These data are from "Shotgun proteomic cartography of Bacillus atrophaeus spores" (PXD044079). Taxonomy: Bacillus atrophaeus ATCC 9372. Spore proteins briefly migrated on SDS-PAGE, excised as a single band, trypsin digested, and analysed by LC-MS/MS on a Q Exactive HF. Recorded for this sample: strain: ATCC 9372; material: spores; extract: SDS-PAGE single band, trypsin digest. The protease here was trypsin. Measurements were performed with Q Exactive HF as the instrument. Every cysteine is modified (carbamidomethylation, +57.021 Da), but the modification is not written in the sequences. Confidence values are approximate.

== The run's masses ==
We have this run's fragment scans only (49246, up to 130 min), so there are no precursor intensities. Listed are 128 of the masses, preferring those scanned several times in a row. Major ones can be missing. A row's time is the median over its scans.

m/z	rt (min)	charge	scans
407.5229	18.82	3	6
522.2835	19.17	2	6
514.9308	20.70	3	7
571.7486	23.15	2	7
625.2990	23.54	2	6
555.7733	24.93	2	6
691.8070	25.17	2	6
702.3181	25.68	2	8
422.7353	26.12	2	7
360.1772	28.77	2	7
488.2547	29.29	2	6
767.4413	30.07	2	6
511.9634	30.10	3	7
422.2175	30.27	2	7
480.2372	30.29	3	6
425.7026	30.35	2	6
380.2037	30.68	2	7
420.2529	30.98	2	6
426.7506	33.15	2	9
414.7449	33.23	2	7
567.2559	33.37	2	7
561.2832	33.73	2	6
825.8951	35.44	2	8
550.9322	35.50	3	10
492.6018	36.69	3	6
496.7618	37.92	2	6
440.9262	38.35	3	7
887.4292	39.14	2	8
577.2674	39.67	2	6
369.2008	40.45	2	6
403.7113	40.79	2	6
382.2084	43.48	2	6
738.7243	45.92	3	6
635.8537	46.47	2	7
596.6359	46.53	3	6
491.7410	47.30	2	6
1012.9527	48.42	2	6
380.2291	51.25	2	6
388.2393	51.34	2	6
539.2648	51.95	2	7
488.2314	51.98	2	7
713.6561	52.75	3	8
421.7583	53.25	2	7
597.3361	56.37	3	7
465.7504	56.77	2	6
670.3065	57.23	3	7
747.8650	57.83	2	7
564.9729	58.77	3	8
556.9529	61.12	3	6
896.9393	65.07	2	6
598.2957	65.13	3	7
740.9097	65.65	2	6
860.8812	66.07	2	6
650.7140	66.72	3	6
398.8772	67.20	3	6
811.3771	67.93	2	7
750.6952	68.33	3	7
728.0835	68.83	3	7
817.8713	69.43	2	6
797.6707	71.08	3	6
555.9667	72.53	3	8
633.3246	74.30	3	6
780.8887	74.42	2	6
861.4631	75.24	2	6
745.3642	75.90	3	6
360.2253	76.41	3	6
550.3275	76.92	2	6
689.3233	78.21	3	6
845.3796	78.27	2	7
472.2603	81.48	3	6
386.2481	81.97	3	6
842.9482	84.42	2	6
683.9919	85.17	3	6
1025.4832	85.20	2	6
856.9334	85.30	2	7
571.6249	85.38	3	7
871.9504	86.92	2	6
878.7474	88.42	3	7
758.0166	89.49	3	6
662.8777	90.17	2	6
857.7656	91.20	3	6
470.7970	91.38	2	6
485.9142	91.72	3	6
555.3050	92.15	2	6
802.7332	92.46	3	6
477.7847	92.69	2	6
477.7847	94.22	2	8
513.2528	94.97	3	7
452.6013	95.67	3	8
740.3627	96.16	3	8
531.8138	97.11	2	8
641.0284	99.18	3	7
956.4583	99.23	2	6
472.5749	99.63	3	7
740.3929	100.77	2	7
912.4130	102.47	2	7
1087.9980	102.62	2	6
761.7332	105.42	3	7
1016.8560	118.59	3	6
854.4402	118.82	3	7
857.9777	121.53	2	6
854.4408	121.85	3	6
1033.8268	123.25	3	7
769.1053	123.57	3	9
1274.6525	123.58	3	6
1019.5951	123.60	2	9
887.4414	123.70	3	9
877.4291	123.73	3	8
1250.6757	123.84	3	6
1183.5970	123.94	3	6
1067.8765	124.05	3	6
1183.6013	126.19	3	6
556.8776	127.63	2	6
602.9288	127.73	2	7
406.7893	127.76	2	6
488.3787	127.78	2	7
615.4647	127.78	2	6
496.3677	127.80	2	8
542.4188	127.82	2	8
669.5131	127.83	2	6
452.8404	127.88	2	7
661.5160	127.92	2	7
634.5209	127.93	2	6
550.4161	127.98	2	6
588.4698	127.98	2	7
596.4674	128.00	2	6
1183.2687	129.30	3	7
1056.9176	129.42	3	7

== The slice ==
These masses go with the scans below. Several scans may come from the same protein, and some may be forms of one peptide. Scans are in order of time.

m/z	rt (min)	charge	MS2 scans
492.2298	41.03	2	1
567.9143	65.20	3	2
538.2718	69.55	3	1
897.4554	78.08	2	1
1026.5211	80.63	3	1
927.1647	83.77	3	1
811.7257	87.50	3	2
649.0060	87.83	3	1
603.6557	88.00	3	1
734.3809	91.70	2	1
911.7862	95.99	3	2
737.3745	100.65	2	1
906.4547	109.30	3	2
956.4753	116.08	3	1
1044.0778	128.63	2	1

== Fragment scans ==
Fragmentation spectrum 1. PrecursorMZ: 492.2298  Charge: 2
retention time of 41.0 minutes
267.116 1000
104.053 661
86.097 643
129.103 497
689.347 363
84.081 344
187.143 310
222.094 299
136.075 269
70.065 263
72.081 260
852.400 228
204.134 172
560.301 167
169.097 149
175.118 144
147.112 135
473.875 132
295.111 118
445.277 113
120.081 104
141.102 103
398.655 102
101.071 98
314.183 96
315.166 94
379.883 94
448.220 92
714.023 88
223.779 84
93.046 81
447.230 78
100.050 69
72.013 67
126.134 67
Peaks accounted for:
* 84.08 = imm. K-NH3
* 86.10 = imm. L/I
* 101.07 = imm. Q
* 104.05 = imm. M
* 129.10 = y1-H2O
* 136.08 = imm. Y
* 147.11 = y1
* 204.13 = y2
* 267.12 = a2
* 295.11 = b2
* 314.18 = y3-H2O
* 315.17 = y3-NH3
* 445.28 = y4
* 560.30 = y5
* 689.35 = y6
* 852.40 = y7
Sequences that fit:
- MYEDLQGK (confident)

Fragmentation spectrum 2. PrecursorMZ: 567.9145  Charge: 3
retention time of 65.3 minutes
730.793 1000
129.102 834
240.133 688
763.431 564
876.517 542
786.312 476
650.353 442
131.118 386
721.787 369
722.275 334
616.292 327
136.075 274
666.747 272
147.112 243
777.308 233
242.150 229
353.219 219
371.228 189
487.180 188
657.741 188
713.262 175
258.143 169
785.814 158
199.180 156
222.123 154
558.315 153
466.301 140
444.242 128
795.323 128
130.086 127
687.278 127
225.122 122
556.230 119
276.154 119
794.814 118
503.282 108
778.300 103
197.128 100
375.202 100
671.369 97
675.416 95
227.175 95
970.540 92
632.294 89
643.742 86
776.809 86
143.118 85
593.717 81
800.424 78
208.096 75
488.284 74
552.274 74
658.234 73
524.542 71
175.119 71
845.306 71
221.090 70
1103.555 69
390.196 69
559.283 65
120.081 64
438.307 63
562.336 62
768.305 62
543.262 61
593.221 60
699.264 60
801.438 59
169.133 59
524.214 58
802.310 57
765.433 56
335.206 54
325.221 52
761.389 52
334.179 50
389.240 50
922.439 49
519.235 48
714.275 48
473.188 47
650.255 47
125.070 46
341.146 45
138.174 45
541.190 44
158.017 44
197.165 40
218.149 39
Peaks accounted for: nothing assigned
Sequences that fit: no reliable match
A peptide near this m/z would explain some peaks: EKIIFNLEK/2 at m/z 567.33, with y1 147.11, b2 258.14, y2 276.15, b3 371.23, y3 389.24, y4 503.28, y5 650.35, y6 763.43, y7 876.52

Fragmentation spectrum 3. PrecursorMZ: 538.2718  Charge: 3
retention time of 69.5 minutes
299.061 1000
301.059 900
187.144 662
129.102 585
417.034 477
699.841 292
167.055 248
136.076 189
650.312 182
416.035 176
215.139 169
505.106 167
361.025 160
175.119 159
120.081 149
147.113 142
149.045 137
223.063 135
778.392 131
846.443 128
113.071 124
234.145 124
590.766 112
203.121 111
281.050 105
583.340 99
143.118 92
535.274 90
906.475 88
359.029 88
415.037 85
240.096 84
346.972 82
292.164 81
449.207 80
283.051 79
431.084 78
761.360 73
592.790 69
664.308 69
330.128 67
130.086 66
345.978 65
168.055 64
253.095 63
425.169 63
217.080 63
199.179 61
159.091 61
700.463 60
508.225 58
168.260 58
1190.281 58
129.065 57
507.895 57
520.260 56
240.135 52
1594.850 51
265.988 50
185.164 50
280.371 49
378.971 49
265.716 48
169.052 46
Peaks accounted for:
* 129.10 = y1-H2O
* 130.09 = y1-NH3
* 136.08 = imm. Y
* 147.11 = y1
* 187.14 = a2
* 215.14 = b2
* 234.15 = y2
* 330.13 = internal-VDD
* 535.27 = y9 2+
* 592.79 = y10 2+
* 650.31 = y11 2+
* 699.84 = y12 2+
* 761.36 = y7-NH3
* 778.39 = y7
* 906.48 = y8
Sequences that fit:
- TLVDDYKQISSESK (confident)

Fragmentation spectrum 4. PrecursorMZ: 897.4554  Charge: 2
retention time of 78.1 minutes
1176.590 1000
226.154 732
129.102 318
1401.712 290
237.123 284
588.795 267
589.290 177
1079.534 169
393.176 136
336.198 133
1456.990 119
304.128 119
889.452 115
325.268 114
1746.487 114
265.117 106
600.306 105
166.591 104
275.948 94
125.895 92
Peaks accounted for:
* 129.10 = y1-H2O
* 226.15 = internal-PK
* 237.12 = a2
* 265.12 = b2
* 393.18 = b3
* 588.80 = y9 2+
* 600.31 = b5-H2O
* 1079.53 = y8
* 1176.59 = y9
* 1401.71 = y11
Sequences that fit:
- TYQPKPPYIWNCVK (probable)

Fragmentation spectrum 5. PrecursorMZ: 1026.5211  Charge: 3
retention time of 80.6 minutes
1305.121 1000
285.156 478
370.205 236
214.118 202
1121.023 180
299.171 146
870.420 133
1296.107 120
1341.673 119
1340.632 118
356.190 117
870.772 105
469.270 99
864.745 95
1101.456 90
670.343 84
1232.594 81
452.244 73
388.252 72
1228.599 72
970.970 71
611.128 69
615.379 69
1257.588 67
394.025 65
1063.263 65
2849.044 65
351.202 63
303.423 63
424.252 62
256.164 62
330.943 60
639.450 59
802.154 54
Peaks accounted for:
* 214.12 = b2
* 256.16 = internal-ALA
* 285.16 = b3
* 299.17 = internal-NAL
* 356.19 = internal-QVQ
* 370.21 = internal-NALA
* 388.25 = y3
* 452.24 = b5-NH3
* 469.27 = b5
* 615.38 = y5
* 1121.02 = y19 2+
* 1296.11 = b24 2+
* 1305.12 = y23 2+
* 1340.63 = y24 2+
Sequences that fit:
- VNALAPGTIATESNDDLQEEEHKQVQLK (probable)

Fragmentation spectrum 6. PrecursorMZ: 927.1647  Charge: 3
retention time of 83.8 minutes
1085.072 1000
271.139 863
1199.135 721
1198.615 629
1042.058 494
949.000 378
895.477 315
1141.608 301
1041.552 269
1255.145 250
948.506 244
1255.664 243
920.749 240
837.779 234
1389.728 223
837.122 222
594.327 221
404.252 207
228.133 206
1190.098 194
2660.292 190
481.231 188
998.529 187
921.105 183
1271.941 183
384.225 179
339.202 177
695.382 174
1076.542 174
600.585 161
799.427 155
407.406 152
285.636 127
Peaks accounted for:
* 228.13 = internal-LN
* 271.14 = b3
* 339.20 = internal-QIP
* 384.23 = b4
* 594.33 = b6-NH3
* 695.38 = y12 2+
* 837.12 = y22 3+
* 948.51 = y16 2+
* 949.00 = y16 2+ iso1
* 1041.55 = y18 2+
* 1042.06 = y18 2+ iso1
* 1076.54 = y19-NH3 2+
* 1085.07 = y19 2+
* 1141.61 = y20 2+
* 1198.62 = y21 2+
* 1389.73 = y12
Sequences that fit:
- GNVLNISSVHQQIPRPLNVQYSTSK (probable)

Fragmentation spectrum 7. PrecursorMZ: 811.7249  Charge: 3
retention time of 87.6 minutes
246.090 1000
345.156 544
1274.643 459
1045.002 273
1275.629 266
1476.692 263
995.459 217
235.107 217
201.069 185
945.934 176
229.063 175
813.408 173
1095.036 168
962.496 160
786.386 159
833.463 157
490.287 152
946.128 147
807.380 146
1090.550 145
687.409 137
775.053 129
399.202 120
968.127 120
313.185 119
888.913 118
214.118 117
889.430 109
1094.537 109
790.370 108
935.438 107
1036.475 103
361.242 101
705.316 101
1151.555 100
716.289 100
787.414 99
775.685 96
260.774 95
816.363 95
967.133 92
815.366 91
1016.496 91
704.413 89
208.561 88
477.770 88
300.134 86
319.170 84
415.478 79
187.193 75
Peaks accounted for:
* 214.12 = internal-NV
* 229.06 = b2-NH3
* 246.09 = b2
* 313.19 = internal-NVV
* 345.16 = b3
* 361.24 = y3
* 490.29 = y4
* 704.41 = y6
* 807.38 = y15 2+
* 833.46 = y7
* 888.91 = y16 2+
* 945.93 = y17 2+
* 962.50 = y8
* 995.46 = y18 2+
* 1016.50 = y9-NH3
* 1036.48 = y19-NH3 2+
* 1045.00 = y19 2+
* 1090.55 = y10
* 1094.54 = y20 2+
* 1095.04 = y20 2+ iso1
* 1151.56 = y21 2+
* 1274.64 = y12
* 1476.69 = y14
Sequences that fit:
- MNVVVNYHSDPSGAEETIETIK (confident)

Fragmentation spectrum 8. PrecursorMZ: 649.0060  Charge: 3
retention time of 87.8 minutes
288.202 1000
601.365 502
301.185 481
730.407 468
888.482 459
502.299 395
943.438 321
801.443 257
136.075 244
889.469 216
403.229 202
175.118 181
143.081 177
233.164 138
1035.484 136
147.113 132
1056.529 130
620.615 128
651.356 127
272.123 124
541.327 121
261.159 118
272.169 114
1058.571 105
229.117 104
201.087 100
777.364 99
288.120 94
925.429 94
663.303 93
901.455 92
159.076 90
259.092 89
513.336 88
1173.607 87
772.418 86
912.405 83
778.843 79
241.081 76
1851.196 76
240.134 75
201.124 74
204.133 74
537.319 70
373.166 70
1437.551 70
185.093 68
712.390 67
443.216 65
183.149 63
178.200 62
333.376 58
Peaks accounted for: nothing assigned
Sequences that fit: none found
A peptide near this m/z would explain some peaks: AAEELEKDGISAEVVDLR/3 at m/z 648.67, with b2 143.08, y1 175.12, b3 272.12, y2 288.20, y3 403.23, y4 502.30, y5 601.37, y6 730.41, y7 801.44, y8 888.48, b9 943.44, y11 1173.61

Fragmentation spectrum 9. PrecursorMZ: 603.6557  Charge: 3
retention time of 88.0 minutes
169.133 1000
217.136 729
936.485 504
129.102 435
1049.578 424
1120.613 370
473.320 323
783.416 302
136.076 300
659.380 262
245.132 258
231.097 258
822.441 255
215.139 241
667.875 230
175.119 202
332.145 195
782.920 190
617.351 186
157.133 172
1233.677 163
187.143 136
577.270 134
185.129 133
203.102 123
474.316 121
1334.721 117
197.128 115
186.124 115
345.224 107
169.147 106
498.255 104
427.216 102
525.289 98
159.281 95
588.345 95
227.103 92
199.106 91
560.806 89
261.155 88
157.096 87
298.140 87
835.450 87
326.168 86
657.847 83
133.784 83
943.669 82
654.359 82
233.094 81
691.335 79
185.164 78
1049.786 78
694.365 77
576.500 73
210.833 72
Peaks accounted for:
* 136.08 = imm. Y
* 157.13 = internal-LA-CO
* 175.12 = y1
* 185.13 = internal-LA
* 186.12 = internal-KG
* 187.14 = internal-TL-CO
* 197.13 = internal-TL-H2O
* 203.10 = internal-TE-CO
* 215.14 = internal-TL
* 217.14 = a2
* 231.10 = internal-TE
* 233.09 = internal-MT
* 245.13 = b2
* 332.15 = internal-TET
* 345.22 = y3
* 473.32 = y4
* 525.29 = y9 2+
* 560.81 = y10 2+
* 588.35 = y5
* 617.35 = y11 2+
* 659.38 = y6
* 667.88 = y12 2+
* 782.92 = y14 2+
* 783.42 = y14 2+ iso1
* 822.44 = y7
* 936.49 = y8
* 1049.58 = y9
* 1120.61 = y10
* 1233.68 = y11
* 1334.72 = y12
Sequences that fit:
- LMTETLALNYADKGIR (confident)

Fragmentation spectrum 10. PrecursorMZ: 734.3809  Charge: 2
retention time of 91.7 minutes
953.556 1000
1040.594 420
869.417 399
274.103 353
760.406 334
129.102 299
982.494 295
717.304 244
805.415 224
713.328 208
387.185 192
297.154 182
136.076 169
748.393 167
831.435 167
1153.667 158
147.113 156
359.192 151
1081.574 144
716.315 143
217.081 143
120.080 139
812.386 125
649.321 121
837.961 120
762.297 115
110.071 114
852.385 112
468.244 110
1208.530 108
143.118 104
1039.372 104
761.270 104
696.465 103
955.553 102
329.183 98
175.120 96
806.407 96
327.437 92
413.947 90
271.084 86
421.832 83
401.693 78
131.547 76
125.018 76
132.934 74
Peaks accounted for:
* 120.08 = imm. F
* 129.10 = y1-H2O
* 147.11 = y1
* 217.08 = b2
* 274.10 = b3
* 359.19 = a4
* 387.19 = b4
* 468.24 = b5-H2O
* 713.33 = y6
* 748.39 = y7-CH4SO
* 805.42 = y8-CH4SO
* 812.39 = y7
* 852.39 = y8-NH3
* 869.42 = y8
* 982.49 = y9
* 1081.57 = y10
Sequences that fit:
- SEGLVLGVGTNM(ox)FK (confident)

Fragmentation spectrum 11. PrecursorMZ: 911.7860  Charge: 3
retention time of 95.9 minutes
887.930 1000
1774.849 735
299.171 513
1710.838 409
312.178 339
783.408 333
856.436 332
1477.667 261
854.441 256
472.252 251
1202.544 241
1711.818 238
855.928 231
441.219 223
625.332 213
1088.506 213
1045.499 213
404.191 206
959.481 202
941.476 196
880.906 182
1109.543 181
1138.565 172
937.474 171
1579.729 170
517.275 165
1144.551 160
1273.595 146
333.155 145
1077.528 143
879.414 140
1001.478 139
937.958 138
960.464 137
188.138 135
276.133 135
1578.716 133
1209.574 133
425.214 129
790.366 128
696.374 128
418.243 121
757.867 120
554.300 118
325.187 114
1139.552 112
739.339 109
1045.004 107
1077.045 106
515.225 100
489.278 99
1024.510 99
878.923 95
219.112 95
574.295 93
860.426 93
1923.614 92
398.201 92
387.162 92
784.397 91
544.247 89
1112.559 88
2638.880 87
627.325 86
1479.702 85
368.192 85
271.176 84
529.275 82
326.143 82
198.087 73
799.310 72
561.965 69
Peaks accounted for:
* 219.11 = internal-FA
* 271.18 = a3
* 276.13 = internal-QF
* 299.17 = b3
* 312.18 = y2
* 333.16 = internal-GQF
* 404.19 = internal-GQFA
* 441.22 = y3
* 489.28 = a5
* 517.28 = b5
* 554.30 = y4
* 574.30 = b6
* 625.33 = y5
* 627.33 = b7-H2O
* 696.37 = y6
* 739.34 = y14 2+
* 783.41 = y7
* 854.44 = y8
* 855.93 = y17-CH4SO 2+
* 856.44 = y17-CH4SO 2+ iso1
* 860.43 = b10
* 878.92 = y17-H2O 2+
* 879.41 = y17-NH3 2+
* 887.93 = y17 2+
* 937.47 = y18 2+
* 941.48 = b11-H2O
* 959.48 = b11
* 1001.48 = y9
* 1024.51 = y10-CH4SO
* 1045.00 = y21 2+
* 1045.50 = y21 2+ iso1
* 1088.51 = y10
* 1112.56 = y24-CH4SO 2+
* 1138.57 = b13-NH3
* 1144.55 = y24 2+
* 1202.54 = y11
* 1209.57 = y25-NH3 2+
* 1273.60 = y12
* 1477.67 = y14
* 1578.72 = y15
* 1579.73 = y15 iso1
* 1710.84 = y17-CH4SO
* 1774.85 = y17
Sequences that fit:
- IGQFAGAGSAVPVTGFANSM(ox)ASAALEHR (confident)

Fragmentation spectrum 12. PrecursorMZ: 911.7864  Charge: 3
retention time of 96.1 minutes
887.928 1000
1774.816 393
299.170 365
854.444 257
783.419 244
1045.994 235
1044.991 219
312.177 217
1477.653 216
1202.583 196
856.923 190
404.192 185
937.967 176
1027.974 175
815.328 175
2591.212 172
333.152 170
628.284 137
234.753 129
The same precursor as scan 11 and at about the same time. Shared peaks include scan 11's b3, y2, y8 and y17 2+.
Peaks accounted for:
* 299.17 = b3
* 312.18 = y2
* 333.15 = internal-GQF
* 404.19 = internal-GQFA
* 854.44 = y8
* 887.93 = y17 2+
Sequences that fit:
- IGQFAGAGSAVPVTGFANSM(ox)ASAALEHR (possible)

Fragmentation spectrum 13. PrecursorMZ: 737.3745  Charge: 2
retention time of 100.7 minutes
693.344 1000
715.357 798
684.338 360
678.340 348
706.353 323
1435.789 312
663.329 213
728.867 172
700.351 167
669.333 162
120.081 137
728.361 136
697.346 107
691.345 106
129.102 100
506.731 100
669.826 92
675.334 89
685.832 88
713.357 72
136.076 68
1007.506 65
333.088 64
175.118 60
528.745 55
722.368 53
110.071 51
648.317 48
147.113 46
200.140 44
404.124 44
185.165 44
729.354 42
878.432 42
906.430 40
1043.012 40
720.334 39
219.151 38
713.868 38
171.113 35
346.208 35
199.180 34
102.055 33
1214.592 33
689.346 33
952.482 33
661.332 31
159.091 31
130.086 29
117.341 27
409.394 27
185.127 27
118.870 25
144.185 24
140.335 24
Peaks accounted for: nothing assigned
Sequences that fit: none found

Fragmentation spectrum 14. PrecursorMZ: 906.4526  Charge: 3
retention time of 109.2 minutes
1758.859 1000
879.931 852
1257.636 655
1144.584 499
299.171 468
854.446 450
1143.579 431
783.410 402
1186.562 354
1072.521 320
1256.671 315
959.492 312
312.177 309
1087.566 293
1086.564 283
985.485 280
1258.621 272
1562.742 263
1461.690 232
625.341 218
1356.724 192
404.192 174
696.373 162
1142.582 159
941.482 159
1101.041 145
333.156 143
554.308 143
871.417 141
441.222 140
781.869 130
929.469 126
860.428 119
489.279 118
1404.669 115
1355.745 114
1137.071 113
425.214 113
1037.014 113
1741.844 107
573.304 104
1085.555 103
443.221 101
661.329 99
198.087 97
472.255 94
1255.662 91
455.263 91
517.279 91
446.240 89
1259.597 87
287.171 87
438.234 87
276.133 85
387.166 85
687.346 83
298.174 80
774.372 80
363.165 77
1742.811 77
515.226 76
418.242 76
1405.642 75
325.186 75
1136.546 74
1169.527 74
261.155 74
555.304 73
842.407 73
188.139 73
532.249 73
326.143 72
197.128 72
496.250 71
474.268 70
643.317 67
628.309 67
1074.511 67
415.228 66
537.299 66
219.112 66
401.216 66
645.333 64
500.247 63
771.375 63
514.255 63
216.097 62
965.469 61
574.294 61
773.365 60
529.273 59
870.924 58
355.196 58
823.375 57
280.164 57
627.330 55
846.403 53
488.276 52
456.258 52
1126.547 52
Compared with scan 11, the neutral mass is about 16.00 Da lighter. Recurring here: scan 11's b11, y2, y3, y4, y5, y6, y7 and y8. Shifted by that mass: scan 11's y9 to 985.49, y10 to 1072.52, y11 to 1186.56, y14 to 1461.69, y15 to 1562.74.
Peaks accounted for:
* 197.13 = internal-VP
* 198.09 = internal-AGS-H2O
* 216.10 = internal-AGS
* 219.11 = internal-FA
* 276.13 = internal-QF
* 280.16 = internal-PVT-H2O
* 298.17 = internal-PVT
* 299.17 = b3
* 312.18 = y2
* 333.16 = internal-GQF
* 355.20 = internal-SAVP
* 404.19 = internal-GQFA
* 418.24 = a4
* 441.22 = y3
* 446.24 = b4
* 489.28 = a5
* 500.25 = b5-NH3
* 517.28 = b5
* 554.31 = y4
* 573.30 = internal-PVTGFA
* 574.29 = b6
* 625.34 = y5
* 627.33 = b7-H2O
* 628.31 = b7-NH3
* 645.33 = b7
* 696.37 = y6
* 771.38 = b9-H2O
* 773.37 = y15-NH3 2+
* 781.87 = y15 2+
* 783.41 = y7
* 842.41 = b10-H2O
* 854.45 = y8
* 860.43 = b10
* 870.92 = y17-H2O 2+
* 871.42 = y17-NH3 2+
* 879.93 = y17 2+
* 929.47 = y18 2+
* 941.48 = b11-H2O
* 959.49 = b11
* 985.49 = y9
* 1037.01 = y21 2+
* 1072.52 = y10
* 1101.04 = y23 2+
* 1136.55 = y24 2+
* 1169.53 = y11-NH3
* 1186.56 = y11
* 1256.67 = b14
* 1404.67 = y13
* 1461.69 = y14
* 1562.74 = y15
* 1741.84 = y17-NH3
* 1758.86 = y17
Sequences that fit:
- IGQFAGAGSAVPVTGFANSMASAALEHR (confident)
Likely co-fragmented peptide: GVANLVLGPGATVGDELAR/2 at m/z 905.00, with b5 455.26, y11 1085.56, y12 1142.58, y13 1255.66

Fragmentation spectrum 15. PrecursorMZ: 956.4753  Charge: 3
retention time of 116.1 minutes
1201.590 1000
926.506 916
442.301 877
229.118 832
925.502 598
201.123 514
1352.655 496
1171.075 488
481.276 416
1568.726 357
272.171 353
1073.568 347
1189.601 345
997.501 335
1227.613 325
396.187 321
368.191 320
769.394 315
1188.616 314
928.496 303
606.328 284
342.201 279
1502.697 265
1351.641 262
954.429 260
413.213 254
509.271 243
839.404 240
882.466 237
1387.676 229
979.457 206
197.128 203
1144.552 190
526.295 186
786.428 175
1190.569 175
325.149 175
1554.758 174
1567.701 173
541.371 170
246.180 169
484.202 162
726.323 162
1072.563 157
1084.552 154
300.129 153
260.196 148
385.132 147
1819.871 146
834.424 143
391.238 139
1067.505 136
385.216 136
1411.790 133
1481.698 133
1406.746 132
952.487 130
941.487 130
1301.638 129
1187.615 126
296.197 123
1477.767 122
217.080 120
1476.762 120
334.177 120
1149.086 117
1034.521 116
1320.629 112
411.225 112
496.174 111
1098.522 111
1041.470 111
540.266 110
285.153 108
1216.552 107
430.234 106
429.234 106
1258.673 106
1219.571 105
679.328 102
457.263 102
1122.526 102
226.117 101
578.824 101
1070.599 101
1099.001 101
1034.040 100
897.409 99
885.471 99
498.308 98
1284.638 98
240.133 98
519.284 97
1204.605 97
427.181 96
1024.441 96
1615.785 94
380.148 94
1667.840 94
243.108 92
Peaks accounted for: nothing assigned
Sequences that fit: no confident match

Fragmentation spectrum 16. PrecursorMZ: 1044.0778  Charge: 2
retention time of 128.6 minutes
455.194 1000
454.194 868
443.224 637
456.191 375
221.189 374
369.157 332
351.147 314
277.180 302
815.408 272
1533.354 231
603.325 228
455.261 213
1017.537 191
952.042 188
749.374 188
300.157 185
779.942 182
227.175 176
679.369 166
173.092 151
Peaks accounted for: nothing assigned
Sequences that fit: unidentified

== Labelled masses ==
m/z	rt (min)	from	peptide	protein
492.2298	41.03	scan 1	MYEDLQGK	Dehydrogenase (A0ABN3ZFS9)
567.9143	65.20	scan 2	no label	-
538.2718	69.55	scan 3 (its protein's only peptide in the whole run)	TLVDDYKQISSESK	Metalloregulation DNA-binding stress protein (A0ABN3ZFH4) (rests on one peptide)
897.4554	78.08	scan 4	TYQPKPPYIWNCVK	Stage V sporulation protein AC (A0ABM5LYG8)
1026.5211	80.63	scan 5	VNALAPGTIATESNDDLQEEEHKQVQLK	Dehydrogenase (A0ABN3ZFS9)
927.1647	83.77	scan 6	GNVLNISSVHQQIPRPLNVQYSTSK	Dehydrogenase (A0ABN3ZFS9)
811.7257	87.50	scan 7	MNVVVNYHSDPSGAEETIETIK	Dehydrogenase (A0ABN3ZFS9)
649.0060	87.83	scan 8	no label	-
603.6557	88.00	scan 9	LMTETLALNYADKGIR	Dehydrogenase (A0ABN3ZFS9)
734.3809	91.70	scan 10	SEGLVLGVGTNM(ox)FK	Stage V sporulation protein AC (A0ABM5LYG8)
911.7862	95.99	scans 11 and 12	IGQFAGAGSAVPVTGFANSM(ox)ASAALEHR	Stage V sporulation protein AC (A0ABM5LYG8)
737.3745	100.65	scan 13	no label	-
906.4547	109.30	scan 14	IGQFAGAGSAVPVTGFANSMASAALEHR	Stage V sporulation protein AC (A0ABM5LYG8)
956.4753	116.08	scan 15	no label	-
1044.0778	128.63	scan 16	no label	-

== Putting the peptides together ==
- Scans 1, 5, 6, 7 and 9: 5 peptides of Dehydrogenase (BATR1942_20045, A0ABN3ZFS9). These scans cover residues 1-8, 32-53, 139-163 and 168-211 of its 258 residues.
- Scans 4, 10, 11 and 14: 3 peptides of Stage V sporulation protein AC (BATR1942_09990, A0ABM5LYG8). These scans cover residues 14-27 and 81-122 of its 150 residues. Scan 12 may belong here too.